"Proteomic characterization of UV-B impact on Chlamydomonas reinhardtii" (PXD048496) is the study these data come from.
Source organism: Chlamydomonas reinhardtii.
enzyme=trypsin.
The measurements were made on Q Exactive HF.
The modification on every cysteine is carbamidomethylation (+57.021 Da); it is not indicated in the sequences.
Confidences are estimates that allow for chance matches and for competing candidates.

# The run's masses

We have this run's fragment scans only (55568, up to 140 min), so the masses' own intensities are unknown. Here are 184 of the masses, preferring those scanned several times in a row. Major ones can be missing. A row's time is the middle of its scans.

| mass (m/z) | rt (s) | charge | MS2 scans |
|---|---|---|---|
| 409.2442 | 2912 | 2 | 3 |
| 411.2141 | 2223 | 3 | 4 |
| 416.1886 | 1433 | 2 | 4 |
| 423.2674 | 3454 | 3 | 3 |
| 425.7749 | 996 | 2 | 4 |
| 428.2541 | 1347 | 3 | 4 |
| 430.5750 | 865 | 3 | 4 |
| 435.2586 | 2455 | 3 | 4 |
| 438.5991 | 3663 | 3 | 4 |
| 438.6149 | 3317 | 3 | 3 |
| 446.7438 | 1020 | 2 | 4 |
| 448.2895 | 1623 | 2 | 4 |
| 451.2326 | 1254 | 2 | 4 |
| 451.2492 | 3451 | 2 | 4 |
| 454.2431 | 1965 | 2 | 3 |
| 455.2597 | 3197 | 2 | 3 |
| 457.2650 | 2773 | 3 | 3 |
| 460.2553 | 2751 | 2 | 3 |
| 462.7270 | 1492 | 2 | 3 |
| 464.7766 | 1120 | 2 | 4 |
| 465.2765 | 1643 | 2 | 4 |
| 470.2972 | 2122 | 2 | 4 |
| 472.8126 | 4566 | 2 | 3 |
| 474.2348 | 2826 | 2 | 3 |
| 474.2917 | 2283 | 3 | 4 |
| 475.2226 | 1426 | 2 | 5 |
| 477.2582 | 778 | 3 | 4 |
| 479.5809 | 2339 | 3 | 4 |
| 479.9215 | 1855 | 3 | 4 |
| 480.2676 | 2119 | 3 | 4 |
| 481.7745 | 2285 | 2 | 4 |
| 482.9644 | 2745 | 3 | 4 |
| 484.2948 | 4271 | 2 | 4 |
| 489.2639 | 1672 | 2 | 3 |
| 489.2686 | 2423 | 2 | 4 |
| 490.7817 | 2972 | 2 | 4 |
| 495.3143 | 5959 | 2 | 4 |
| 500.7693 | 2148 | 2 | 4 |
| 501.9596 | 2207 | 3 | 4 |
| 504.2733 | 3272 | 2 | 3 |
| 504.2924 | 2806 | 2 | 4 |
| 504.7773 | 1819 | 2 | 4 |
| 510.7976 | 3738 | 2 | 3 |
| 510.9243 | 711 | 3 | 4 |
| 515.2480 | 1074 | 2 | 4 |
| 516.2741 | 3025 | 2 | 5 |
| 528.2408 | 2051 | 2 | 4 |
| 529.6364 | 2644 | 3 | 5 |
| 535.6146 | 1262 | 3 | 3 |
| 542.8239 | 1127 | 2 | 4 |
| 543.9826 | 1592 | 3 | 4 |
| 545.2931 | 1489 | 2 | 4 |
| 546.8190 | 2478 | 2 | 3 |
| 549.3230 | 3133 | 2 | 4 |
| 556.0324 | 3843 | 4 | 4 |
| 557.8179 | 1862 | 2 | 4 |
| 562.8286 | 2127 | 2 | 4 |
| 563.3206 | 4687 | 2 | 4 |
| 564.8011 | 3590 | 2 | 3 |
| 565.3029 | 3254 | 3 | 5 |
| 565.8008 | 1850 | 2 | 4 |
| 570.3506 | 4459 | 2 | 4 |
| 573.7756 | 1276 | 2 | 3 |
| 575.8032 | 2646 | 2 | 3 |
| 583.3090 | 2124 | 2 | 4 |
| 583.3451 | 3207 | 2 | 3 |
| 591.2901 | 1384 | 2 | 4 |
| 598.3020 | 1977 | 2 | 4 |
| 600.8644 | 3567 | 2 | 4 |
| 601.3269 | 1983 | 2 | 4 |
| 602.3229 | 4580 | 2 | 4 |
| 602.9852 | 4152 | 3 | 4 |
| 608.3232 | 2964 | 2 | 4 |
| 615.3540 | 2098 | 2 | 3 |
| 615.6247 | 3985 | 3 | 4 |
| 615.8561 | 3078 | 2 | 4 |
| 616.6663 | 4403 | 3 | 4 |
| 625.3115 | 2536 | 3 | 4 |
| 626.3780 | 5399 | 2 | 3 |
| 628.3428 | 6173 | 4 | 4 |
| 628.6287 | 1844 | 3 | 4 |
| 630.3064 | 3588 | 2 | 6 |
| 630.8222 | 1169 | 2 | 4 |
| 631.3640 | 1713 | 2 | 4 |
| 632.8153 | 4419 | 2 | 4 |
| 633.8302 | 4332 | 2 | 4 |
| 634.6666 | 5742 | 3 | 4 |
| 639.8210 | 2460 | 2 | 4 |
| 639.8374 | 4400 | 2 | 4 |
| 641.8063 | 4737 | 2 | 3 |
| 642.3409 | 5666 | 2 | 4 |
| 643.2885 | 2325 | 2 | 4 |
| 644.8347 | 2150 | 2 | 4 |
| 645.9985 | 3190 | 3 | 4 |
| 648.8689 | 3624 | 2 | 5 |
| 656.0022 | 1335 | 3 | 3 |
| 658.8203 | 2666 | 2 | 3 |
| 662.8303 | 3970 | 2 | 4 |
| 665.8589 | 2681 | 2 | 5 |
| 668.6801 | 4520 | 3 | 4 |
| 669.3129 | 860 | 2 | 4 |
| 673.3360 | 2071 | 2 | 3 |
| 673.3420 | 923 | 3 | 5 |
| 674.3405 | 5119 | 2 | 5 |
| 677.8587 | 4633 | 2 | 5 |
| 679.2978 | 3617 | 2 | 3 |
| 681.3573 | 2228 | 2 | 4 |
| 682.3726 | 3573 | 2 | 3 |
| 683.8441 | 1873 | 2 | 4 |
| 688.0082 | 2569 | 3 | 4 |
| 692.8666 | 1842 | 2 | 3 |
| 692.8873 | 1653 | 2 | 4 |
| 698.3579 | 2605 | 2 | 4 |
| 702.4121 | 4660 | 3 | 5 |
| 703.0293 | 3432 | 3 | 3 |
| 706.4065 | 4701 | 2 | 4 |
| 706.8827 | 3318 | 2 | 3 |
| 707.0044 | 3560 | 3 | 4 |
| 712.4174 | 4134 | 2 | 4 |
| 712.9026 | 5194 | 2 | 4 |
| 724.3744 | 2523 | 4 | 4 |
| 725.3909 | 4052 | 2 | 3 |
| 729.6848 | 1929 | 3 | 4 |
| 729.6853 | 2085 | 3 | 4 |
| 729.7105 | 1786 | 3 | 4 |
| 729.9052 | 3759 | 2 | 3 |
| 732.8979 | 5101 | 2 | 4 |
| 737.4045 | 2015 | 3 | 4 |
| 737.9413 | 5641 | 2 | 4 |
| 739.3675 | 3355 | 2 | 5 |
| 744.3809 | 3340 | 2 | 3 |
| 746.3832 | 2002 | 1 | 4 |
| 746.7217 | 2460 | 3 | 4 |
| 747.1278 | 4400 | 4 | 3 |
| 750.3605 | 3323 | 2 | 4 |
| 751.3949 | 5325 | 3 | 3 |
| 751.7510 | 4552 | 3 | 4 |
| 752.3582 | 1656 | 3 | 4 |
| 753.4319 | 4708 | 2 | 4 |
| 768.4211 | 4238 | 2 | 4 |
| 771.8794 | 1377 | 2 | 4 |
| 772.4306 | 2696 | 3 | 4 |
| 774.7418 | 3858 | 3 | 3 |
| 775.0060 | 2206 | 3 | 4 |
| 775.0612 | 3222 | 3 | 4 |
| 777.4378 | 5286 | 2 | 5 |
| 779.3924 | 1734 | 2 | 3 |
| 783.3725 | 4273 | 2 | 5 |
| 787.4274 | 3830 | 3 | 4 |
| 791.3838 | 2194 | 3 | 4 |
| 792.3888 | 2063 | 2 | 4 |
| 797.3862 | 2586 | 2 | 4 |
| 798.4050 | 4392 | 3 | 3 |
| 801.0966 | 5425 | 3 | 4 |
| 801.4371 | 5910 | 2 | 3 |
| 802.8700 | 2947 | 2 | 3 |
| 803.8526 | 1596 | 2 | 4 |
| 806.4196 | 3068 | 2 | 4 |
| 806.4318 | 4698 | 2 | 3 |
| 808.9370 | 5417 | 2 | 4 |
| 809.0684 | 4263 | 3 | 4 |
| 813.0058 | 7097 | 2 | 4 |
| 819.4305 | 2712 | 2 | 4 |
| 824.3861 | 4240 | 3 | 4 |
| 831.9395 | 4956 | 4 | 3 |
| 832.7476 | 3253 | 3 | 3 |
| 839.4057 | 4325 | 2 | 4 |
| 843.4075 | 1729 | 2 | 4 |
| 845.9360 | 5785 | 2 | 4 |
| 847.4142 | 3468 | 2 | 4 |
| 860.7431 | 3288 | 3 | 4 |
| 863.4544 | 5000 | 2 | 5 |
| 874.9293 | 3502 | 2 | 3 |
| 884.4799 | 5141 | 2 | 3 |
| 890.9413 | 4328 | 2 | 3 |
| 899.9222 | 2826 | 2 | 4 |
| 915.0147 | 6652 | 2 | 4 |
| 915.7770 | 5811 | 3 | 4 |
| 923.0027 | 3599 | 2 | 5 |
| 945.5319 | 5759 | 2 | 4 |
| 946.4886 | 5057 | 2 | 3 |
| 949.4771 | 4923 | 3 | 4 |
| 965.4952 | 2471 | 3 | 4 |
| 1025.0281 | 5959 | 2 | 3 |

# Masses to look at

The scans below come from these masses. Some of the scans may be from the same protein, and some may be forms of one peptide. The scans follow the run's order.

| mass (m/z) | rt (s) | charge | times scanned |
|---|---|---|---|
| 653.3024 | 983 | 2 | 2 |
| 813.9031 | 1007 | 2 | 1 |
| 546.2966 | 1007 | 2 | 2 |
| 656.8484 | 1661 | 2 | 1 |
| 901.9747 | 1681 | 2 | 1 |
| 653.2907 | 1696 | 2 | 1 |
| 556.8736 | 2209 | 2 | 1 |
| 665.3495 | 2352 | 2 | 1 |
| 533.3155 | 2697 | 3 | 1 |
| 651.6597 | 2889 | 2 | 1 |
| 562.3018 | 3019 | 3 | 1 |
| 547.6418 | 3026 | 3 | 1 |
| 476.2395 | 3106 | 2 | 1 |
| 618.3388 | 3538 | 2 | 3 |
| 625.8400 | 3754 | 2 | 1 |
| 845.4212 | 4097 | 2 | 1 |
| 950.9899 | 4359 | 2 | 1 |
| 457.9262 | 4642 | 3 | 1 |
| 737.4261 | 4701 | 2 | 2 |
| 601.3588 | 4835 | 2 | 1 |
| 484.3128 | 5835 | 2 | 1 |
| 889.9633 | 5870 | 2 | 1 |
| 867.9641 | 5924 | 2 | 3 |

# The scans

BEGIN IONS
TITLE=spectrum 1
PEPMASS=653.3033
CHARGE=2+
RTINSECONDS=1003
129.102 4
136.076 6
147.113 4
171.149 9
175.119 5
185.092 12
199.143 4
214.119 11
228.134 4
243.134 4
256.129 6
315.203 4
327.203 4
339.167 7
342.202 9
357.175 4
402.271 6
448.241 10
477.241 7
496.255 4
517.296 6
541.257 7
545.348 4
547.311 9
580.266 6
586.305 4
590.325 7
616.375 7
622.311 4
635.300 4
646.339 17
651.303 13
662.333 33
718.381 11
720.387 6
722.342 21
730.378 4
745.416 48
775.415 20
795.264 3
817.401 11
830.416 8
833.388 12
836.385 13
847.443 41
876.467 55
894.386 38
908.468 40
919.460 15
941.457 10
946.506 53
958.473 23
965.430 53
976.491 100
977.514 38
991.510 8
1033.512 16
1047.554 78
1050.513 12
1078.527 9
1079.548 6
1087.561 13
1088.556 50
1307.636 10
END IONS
Peak identities: 147.11 [y1], 402.27 [y4], 517.30 [y5], 646.34 [y6], 745.42 [y7], 908.47 [y8], 129.10 [y1-H2O], 991.51 [y9-CH4SO], 136.08 [Y immonium]
ID: YSM(+15.99)YVEDGVVK
Chance of being right: 90%
From: Glutaredoxin-dependent peroxiredoxin (CHLRE_01g014350v5, A8HPG8)

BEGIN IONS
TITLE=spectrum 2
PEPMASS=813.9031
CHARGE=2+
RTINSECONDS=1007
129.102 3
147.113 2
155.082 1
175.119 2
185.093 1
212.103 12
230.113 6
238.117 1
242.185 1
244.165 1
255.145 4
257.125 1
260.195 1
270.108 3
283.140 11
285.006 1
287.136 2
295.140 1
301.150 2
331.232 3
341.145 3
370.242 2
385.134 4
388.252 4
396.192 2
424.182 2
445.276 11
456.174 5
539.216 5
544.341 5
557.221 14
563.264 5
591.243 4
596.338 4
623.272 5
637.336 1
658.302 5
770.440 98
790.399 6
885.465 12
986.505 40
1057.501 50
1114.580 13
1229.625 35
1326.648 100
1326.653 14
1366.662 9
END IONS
Peak identities: 147.11 [y1], 260.20 [y2], 388.25 [y4], 445.28 [y5], 544.34 [y6], 770.44 [y8], 885.47 [y9], 986.51 [y10], 1114.58 [y12], 1326.65 [y14], 230.11 [b3], 301.15 [b4], 129.10 [y1-H2O], 242.19 [y2-H2O], 370.24 [y4-H2O], 212.10 [b3-H2O], 283.14 [b4-H2O], 623.27 [b8-H2O], 270.11 [internal PDG], 341.15 [internal APDG], 557.22 [internal PDGATD]
ID: GATAPDGATDPEVGAGLK
Chance of being right: 99%
From: Uncharacterized protein (CHLRE_06g292400v5, A8JFN5)

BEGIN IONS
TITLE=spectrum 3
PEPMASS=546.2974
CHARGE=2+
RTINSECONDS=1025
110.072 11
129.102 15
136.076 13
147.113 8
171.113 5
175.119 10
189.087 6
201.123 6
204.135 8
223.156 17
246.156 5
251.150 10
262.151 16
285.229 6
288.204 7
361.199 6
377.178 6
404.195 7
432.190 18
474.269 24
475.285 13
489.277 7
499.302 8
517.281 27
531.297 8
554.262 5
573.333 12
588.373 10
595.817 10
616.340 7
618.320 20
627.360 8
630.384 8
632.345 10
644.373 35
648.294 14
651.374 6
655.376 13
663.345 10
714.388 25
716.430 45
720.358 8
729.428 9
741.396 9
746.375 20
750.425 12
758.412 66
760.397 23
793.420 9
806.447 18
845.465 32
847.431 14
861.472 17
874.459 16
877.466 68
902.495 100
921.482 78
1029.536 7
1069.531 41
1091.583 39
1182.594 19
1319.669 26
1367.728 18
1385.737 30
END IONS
Peak identities: 175.12 [y1], 246.16 [y2], 474.27 [y4], 573.33 [y5], 644.37 [y6], 758.41 [y7], 921.48 [y8], 171.11 [b2], 618.32 [b6], 741.40 [y7-NH3], 1091.58 [precursor], 136.08 [Y immonium]
ID: AVYNAVVEAR
Chance of being right: 99%
From: Dehydrogenase E1 component domain-containing protein (CHLRE_12g539900v5, A0A2K3D6Z2)

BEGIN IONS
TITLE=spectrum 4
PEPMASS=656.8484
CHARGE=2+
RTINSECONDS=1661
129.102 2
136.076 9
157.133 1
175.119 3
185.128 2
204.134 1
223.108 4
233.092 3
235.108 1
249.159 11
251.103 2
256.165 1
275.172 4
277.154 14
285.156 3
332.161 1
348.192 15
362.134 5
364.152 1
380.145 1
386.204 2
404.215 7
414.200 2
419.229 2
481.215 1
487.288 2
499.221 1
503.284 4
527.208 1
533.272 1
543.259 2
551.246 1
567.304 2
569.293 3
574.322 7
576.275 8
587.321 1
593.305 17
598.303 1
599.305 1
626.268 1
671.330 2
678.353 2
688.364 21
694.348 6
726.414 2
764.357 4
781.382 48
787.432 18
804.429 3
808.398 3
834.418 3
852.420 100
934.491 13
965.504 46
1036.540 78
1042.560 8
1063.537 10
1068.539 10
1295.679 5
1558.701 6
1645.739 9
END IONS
Peak identities: 175.12 [y1], 593.31 [y5], 694.35 [y6], 781.38 [y7], 852.42 [y8], 965.50 [y9], 1036.54 [y10], 277.15 [b2], 348.19 [b3], 576.28 [y5-NH3], 764.36 [y7-NH3], 249.16 [a2], 157.13 [internal AI-CO], 185.13 [internal AI], 235.11 [internal YA], 256.17 [internal AIA], 332.16 [internal PYA], 419.23 [internal YAIA], 136.08 [Y immonium]
ID: LYAIASTPYASR
Chance of being right: 99%
From: FAD-binding FR-type domain-containing protein (CHLRE_09g401515v5, A0A2K3DF08)

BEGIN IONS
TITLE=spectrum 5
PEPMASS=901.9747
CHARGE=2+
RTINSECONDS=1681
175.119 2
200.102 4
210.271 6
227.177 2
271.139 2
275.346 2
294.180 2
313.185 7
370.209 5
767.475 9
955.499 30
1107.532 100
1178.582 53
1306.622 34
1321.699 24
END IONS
Peak identities: 175.12 [y1], 1107.53 [y9], 1178.58 [y10], 1306.62 [y11], 200.10 [b2], 313.19 [b3], 271.14 [internal AQA]
ID: AQLLAQAPQTENTYVR
Chance of being right: 90%
From: Glutamyl-tRNA(Gln) amidotransferase subunit C, chloroplastic/mitochondrial (GATC, A0A2K3DGR2)

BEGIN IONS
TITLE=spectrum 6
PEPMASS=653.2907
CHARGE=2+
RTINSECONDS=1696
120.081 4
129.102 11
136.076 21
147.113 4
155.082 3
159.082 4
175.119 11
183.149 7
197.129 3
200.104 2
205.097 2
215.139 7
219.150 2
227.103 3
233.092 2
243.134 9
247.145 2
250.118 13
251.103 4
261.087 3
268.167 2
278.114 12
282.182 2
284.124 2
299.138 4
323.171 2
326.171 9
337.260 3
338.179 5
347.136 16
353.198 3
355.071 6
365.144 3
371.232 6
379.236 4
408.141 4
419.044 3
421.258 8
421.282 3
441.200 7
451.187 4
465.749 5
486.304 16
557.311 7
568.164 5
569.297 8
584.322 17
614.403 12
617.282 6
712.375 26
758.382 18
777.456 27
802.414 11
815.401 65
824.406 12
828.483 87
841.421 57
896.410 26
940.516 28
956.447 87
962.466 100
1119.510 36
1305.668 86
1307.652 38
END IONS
Peak identities: 175.12 [y1], 421.26 [y3], 584.32 [y4], 712.38 [y5], 841.42 [y6], 956.45 [y7], 1119.51 [y8], 408.14 [internal YDE], 120.08 [F immonium], 136.08 [Y immonium]
ID: ADYDEQYFVR
Chance of being right: 99%
From: Uncharacterized protein (CHLRE_06g292400v5, A8JFN5)

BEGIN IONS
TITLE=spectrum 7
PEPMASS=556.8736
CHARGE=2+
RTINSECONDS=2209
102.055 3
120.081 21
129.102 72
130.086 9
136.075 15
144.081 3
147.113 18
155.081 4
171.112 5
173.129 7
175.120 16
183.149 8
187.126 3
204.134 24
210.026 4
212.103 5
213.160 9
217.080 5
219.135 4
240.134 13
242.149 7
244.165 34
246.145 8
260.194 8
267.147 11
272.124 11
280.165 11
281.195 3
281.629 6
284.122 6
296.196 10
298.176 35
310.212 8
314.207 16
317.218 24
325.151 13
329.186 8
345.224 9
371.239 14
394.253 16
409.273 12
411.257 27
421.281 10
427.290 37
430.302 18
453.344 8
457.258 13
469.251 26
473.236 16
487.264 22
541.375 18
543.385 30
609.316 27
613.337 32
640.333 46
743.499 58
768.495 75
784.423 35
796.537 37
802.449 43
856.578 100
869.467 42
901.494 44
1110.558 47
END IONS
Peak identities: 147.11 [y1], 204.13 [y2], 317.22 [y3], 430.30 [y4], 543.39 [y5], 743.50 [y7], 856.58 [y8], 129.10 [y1-H2O], 130.09 [y1-NH3], 240.13 [b2-NH3], 296.20 [internal LTV-H2O], 314.21 [internal LTV], 427.29 [internal LTVL]
ID: KQLTVLLLGK
Chance of being right: 99%
From: Translocase of chloroplast 34 homolog, chloroplastic (TOC34, A8HYJ1)

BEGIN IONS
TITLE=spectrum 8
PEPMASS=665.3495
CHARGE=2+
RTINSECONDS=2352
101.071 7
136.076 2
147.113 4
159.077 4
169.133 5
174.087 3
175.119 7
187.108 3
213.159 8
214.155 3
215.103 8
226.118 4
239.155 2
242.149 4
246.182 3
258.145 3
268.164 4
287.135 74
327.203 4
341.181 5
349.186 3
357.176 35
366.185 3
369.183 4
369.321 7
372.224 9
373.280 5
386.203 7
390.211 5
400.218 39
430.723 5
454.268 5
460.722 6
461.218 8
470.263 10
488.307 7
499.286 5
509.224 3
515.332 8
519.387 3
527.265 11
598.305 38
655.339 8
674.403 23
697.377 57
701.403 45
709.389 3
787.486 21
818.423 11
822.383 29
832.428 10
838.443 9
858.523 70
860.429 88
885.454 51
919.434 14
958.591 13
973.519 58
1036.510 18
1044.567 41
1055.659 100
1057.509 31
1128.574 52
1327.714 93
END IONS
Peak identities: 175.12 [y1], 390.21 [y4], 527.27 [y5], 598.31 [y6], 697.38 [y7], 349.19 [y7²⁺], 860.43 [y8], 430.72 [y8²⁺], 973.52 [y9], 1044.57 [y10], 215.10 [b2], 357.18 [b4], 470.26 [b5], 187.11 [a2], 258.15 [a3], 242.15 [internal VAA], 136.08 [Y immonium]
ID: (+27.99)-SVAALYVAHSAGR
Chance of being right: 70%
Also possible: S(+27.99)VAALYVAHSAGR (10%)
The peaks do not settle the modification site.
From: FAD-binding FR-type domain-containing protein (CHLRE_09g401515v5, A0A2K3DF08), if the peptide is right

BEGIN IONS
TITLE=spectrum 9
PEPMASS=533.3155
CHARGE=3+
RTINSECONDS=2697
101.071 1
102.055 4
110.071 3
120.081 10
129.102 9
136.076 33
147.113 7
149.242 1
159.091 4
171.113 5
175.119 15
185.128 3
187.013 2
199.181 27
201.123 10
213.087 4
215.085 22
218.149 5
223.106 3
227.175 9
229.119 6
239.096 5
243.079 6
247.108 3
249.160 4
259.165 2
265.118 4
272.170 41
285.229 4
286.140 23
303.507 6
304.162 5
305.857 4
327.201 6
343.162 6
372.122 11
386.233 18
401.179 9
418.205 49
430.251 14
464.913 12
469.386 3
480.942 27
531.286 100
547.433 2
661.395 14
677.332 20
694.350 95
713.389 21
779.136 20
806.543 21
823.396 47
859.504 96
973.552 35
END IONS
Peak identities: 147.11 [y1], 218.15 [y2], 386.23 [y4], 661.40 [y6], 859.50 [y8], 430.25 [y8²⁺], 973.55 [y9], 227.18 [b2], 129.10 [y1-H2O], 201.12 [y2-NH3], 199.18 [a2], 286.14 [internal AVD], 327.20 [internal PTK], 343.16 [internal DIN], 120.08 [F immonium]
ID: IIAVDINPTKFPAAK
Chance of being right: 99%
From: S-(hydroxymethyl)glutathione dehydrogenase (CHLRE_12g543350v5, A0A2K3D6Q9)

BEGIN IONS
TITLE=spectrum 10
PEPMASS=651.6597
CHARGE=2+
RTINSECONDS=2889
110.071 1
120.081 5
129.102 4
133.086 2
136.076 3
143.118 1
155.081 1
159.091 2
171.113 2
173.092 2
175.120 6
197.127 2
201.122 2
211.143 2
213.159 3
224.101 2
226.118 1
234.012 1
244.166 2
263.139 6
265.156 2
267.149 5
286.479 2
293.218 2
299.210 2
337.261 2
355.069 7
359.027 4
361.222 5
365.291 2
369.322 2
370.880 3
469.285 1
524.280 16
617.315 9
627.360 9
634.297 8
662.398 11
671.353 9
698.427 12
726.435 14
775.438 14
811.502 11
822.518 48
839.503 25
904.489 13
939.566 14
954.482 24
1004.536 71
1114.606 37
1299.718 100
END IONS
Peak identities: -
ID: unassigned

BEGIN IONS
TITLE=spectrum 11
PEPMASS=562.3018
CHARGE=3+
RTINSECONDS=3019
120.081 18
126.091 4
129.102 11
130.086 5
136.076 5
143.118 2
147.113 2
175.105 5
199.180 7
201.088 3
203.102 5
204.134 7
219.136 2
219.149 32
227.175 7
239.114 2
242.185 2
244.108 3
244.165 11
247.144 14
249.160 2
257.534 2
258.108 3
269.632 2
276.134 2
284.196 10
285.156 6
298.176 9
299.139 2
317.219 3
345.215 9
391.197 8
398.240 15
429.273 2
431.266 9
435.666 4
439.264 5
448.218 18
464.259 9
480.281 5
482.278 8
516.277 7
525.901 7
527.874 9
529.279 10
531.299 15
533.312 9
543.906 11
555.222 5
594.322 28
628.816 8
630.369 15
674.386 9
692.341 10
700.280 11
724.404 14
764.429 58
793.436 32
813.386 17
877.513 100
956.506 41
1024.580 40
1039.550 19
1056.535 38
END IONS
Peak identities: 147.11 [y1], 244.17 [y2], 345.22 [y3], 482.28 [y4], 298.18 [y5²⁺], 724.40 [y6], 1056.54 [y9], 628.82 [y11²⁺], 203.10 [b2], 429.27 [b4], 129.10 [y1-H2O], 130.09 [y1-NH3], 464.26 [y4-H2O], 175.11 [a2], 120.08 [F immonium]
ID: TTLLAEGFQEIHTPK
Chance of being right: 99%
From: aspartate--tRNA ligase (CHLRE_06g279150v5, A8J1X8)

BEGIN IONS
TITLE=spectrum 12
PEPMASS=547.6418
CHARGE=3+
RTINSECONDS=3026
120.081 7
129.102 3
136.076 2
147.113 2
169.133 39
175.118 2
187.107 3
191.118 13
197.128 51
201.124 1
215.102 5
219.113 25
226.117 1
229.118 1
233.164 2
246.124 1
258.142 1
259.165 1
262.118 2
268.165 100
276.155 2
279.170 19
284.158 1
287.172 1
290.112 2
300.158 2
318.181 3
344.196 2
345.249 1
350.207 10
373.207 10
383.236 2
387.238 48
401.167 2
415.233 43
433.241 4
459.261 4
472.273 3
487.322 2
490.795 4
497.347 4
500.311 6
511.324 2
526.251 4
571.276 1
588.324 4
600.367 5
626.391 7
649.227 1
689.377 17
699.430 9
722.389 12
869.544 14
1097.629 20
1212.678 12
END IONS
Peak identities: 147.11 [y1], 276.16 [y2], 373.21 [y3], 187.11 [y3²⁺], 472.27 [y4], 600.37 [y5], 699.43 [y6], 869.54 [y8], 1212.68 [y11], 129.10 [y1-H2O], 258.14 [y2-H2O], 490.80 [y9-H2O²⁺], 526.25 [b5-H2O]
ID: ESIVDVEGIVKVPEK
Chance of being right: 90%
From: aspartate--tRNA ligase (CHLRE_06g279150v5, A8J1X8)

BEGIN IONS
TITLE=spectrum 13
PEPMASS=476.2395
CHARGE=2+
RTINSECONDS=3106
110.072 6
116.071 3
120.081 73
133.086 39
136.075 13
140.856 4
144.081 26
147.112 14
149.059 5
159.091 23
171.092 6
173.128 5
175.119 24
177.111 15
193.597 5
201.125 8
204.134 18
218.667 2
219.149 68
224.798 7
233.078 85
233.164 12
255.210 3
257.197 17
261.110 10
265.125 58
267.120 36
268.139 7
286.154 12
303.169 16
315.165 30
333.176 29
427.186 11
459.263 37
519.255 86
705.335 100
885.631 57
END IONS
Peak identities: 147.11 [y1], 204.13 [y2], 333.18 [y3], 519.26 [y4], 705.34 [y5], 315.17 [y3-H2O], 219.15 [a2], 286.15 [internal VW], 120.08 [F immonium], 159.09 [W immonium]
ID: FVWWEGK
Chance of being right: 99%
From: Protoporphyrinogen oxidase (Ppx1, Q9T0P9)

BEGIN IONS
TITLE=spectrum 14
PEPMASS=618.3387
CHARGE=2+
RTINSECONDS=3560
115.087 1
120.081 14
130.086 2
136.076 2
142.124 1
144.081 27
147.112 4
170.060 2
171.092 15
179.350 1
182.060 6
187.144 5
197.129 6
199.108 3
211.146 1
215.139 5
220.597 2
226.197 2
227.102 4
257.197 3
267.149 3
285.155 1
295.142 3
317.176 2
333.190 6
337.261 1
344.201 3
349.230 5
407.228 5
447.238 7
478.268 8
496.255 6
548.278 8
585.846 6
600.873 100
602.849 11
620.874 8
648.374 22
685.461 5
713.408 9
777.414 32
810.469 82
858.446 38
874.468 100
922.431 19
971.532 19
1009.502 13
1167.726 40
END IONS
Peak identities: 147.11 [y1], 407.23 [y3], 478.27 [y4], 648.37 [y6], 777.41 [y7], 874.47 [y8], 215.14 [b2], 130.09 [y1-NH3], 810.47 [y8-CH4SO], 197.13 [b2-H2O], 187.14 [a2], 120.08 [F immonium]
ID: LTFPEGIAM(+15.99)LK
Chance of being right: 99%
From: aspartate--tRNA ligase (CHLRE_06g279150v5, A8J1X8)

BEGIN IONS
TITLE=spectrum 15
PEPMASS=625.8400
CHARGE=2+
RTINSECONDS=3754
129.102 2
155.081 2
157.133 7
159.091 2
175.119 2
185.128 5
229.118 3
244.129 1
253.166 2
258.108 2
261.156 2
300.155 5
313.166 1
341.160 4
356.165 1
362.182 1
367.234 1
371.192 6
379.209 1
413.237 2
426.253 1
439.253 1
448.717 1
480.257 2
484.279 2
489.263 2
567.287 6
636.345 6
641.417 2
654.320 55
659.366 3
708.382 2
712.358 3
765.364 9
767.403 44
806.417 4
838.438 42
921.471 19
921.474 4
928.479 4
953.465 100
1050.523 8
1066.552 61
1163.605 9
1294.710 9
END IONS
Peak identities: 175.12 [y1], 379.21 [y3], 480.26 [y4], 567.29 [y5], 654.32 [y6], 767.40 [y7], 838.44 [y8], 953.47 [y9], 1066.55 [y10], 185.13 [b2], 413.24 [b4], 484.28 [b5], 362.18 [y3-NH3], 157.13 [a2], 229.12 [internal ID], 300.16 [internal IDA]
ID: AIIDAISSTFGR
Chance of being right: 99%
From: Translocase of chloroplast 34 homolog, chloroplastic (TOC34, A8HYJ1)

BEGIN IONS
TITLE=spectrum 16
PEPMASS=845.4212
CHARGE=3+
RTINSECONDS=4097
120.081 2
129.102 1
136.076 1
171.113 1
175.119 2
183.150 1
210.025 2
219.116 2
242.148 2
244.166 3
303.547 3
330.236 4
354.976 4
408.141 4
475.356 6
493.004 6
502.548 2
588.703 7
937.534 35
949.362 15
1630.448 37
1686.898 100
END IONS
Peak identities: -
ID: unassigned

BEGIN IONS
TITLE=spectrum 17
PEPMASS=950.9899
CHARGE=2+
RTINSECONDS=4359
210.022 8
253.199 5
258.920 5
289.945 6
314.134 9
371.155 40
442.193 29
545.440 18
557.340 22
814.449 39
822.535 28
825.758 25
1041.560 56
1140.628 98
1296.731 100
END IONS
Peak identities: 557.34 [y5], 814.45 [y8], 1041.56 [y10], 1140.63 [y11], 1296.73 [y13], 314.13 [b3], 371.16 [b4], 442.19 [b5]
ID: (+27.99)-GVEGAYGVVNLAGEPIATR
Chance of being right: 40%
From: Uncharacterized protein (CHLRE_05g233305v5, A0A2K3DRU1), if the peptide is right

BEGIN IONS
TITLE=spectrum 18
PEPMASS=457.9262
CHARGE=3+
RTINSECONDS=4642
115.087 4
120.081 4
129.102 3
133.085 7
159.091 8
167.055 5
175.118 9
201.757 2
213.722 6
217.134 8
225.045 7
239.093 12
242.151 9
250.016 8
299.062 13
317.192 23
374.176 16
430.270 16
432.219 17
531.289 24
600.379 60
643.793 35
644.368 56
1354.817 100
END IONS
Peak identities: 175.12 [y1], 317.19 [y3], 432.22 [y4], 531.29 [y5], 644.37 [y6], 242.15 [b3], 115.09 [a2], 120.08 [F immonium]
ID: AAVLPFELVDAAR
Chance of being right: 99%
From: aspartate--tRNA ligase (CHLRE_06g279150v5, A8J1X8)

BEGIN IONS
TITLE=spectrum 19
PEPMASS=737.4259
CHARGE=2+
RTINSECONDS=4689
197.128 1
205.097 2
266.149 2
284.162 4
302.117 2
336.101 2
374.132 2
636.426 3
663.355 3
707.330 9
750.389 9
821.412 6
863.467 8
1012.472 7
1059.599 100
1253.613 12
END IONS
Peak identities: 663.36 [y6], 750.39 [y7], 863.47 [y8], 1059.60 [y10], 284.16 [b3-H2O], 197.13 [internal PV]
ID: ISTLPVISFNIGGR
Chance of being right: 90%
From: Uncharacterized protein (CHLRE_04g226850v5, A0A2K3DUQ0)

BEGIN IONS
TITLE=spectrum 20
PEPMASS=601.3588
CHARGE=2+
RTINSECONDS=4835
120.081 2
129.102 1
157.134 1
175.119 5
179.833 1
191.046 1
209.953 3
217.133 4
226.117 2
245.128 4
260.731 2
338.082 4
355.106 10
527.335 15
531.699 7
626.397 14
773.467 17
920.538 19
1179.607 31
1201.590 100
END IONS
Peak identities: 175.12 [y1], 527.34 [y5], 626.40 [y6], 773.47 [y7], 920.54 [y8], 157.13 [a2], 120.08 [F immonium]
ID: LAPFFVAALPR
Chance of being right: 99%
From: SRCR domain-containing protein (CHLRE_04g219050v5, A0A2K3DU40)

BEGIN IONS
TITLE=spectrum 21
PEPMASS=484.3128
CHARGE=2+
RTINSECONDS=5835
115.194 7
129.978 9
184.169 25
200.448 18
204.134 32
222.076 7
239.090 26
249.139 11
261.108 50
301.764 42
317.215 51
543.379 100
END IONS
Against scan 7, the neutral mass is about 145.12 Da lighter. Shared peaks include scan 7's y2, y3 and y5.
Peak identities: 204.13 [y2], 317.22 [y3], 543.38 [y5]
ID: (-17.03)-QLTVLLLGK
Chance of being right: 90%
From: Translocase of chloroplast 34 homolog, chloroplastic (TOC34, A8HYJ1)

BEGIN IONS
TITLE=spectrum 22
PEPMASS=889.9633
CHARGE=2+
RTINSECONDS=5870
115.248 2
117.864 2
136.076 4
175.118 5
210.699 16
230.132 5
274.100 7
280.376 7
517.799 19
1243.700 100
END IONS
Peak identities: 175.12 [y1], 1243.70 [y11], 274.10 [b3], 136.08 [Y immonium]
ID: DSAYVDASLIEIVVER
Chance of being right: 60%
From: FAD-binding FR-type domain-containing protein (CHLRE_09g401515v5, A0A2K3DF08), if the peptide is right

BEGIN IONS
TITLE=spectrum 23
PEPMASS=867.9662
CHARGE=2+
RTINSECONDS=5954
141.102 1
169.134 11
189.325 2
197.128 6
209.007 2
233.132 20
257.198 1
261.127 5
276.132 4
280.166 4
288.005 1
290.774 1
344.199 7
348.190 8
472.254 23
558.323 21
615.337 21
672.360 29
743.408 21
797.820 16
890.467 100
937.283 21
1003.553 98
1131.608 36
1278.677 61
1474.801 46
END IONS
Peak identities: 348.19 [y4], 558.32 [y6], 615.34 [y7], 672.36 [y8], 743.41 [y9], 890.47 [y10], 1003.55 [y11], 1131.61 [y12], 1278.68 [y13], 1474.80 [y15], 261.13 [b2], 197.13 [b2-CH4SO], 233.13 [a2], 276.13 [internal FQ], 472.25 [internal PVFQ]
ID: M(+15.99)LPVFQIFAGGPLGSGK
Chance of being right: 99%
From: Uncharacterized protein (CHLRE_05g233305v5, A0A2K3DRU1)

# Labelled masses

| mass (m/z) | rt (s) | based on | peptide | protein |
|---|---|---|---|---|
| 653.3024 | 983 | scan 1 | YSM(+15.99)YVEDGVVK | Glutaredoxin-dependent peroxiredoxin (A8HPG8) |
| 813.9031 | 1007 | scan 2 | GATAPDGATDPEVGAGLK | Uncharacterized protein (A8JFN5) |
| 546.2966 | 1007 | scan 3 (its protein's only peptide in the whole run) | AVYNAVVEAR | Dehydrogenase E1 component domain-containing protein (A0A2K3D6Z2) (rests on one peptide) |
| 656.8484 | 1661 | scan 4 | LYAIASTPYASR | FAD-binding FR-type domain-containing protein (A0A2K3DF08) |
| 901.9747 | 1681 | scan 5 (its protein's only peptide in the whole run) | AQLLAQAPQTENTYVR | GATC (rests on one peptide) |
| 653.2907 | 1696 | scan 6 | ADYDEQYFVR | Uncharacterized protein (A8JFN5) |
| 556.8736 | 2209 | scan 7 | KQLTVLLLGK | TOC34 |
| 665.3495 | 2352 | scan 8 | (+27.99)-SVAALYVAHSAGR (uncertain) | FAD-binding FR-type domain-containing protein (A0A2K3DF08), if the peptide is right |
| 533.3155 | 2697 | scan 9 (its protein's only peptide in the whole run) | IIAVDINPTKFPAAK | S-(hydroxymethyl)glutathione dehydrogenase (A0A2K3D6Q9) (rests on one peptide) |
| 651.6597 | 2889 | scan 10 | unlabelled | - |
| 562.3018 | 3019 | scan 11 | TTLLAEGFQEIHTPK | aspartate--tRNA ligase (A8J1X8) |
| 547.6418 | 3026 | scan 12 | ESIVDVEGIVKVPEK | aspartate--tRNA ligase (A8J1X8) |
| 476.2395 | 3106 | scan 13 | FVWWEGK | Ppx1 |
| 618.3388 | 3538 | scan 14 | LTFPEGIAM(+15.99)LK | aspartate--tRNA ligase (A8J1X8) |
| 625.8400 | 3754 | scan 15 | AIIDAISSTFGR | TOC34 |
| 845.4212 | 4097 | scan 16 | unlabelled | - |
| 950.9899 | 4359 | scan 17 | (+27.99)-GVEGAYGVVNLAGEPIATR (only a guess) | Uncharacterized protein (A0A2K3DRU1), if the peptide is right |
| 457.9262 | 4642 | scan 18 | AAVLPFELVDAAR | aspartate--tRNA ligase (A8J1X8) |
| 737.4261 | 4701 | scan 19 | ISTLPVISFNIGGR | Uncharacterized protein (A0A2K3DUQ0) |
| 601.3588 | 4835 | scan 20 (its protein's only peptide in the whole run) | LAPFFVAALPR | SRCR domain-containing protein (A0A2K3DU40) (rests on one peptide) |
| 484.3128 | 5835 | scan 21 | (-17.03)-QLTVLLLGK | TOC34 |
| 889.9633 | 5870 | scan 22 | DSAYVDASLIEIVVER (uncertain) | FAD-binding FR-type domain-containing protein (A0A2K3DF08), if the peptide is right |
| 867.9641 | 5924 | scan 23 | M(+15.99)LPVFQIFAGGPLGSGK | Uncharacterized protein (A0A2K3DRU1) |

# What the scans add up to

- Scans 2 and 6: 2 peptides of Uncharacterized protein (CHLRE_06g292400v5, A8JFN5). These scans cover residues 44-61 and 109-118 of its 323 residues.
- Scans 7, 15 and 21: 3 peptides of Translocase of chloroplast 34 homolog, chloroplastic (TOC34, A8HYJ1). These scans cover residues 91-100 and 205-216 of its 397 residues.
- Scans 11, 12, 14 and 18: 4 peptides of aspartate--tRNA ligase (CHLRE_06g279150v5, A8J1X8). These scans cover residues 152-166, 189-201, 253-267 and 389-399 of its 545 residues.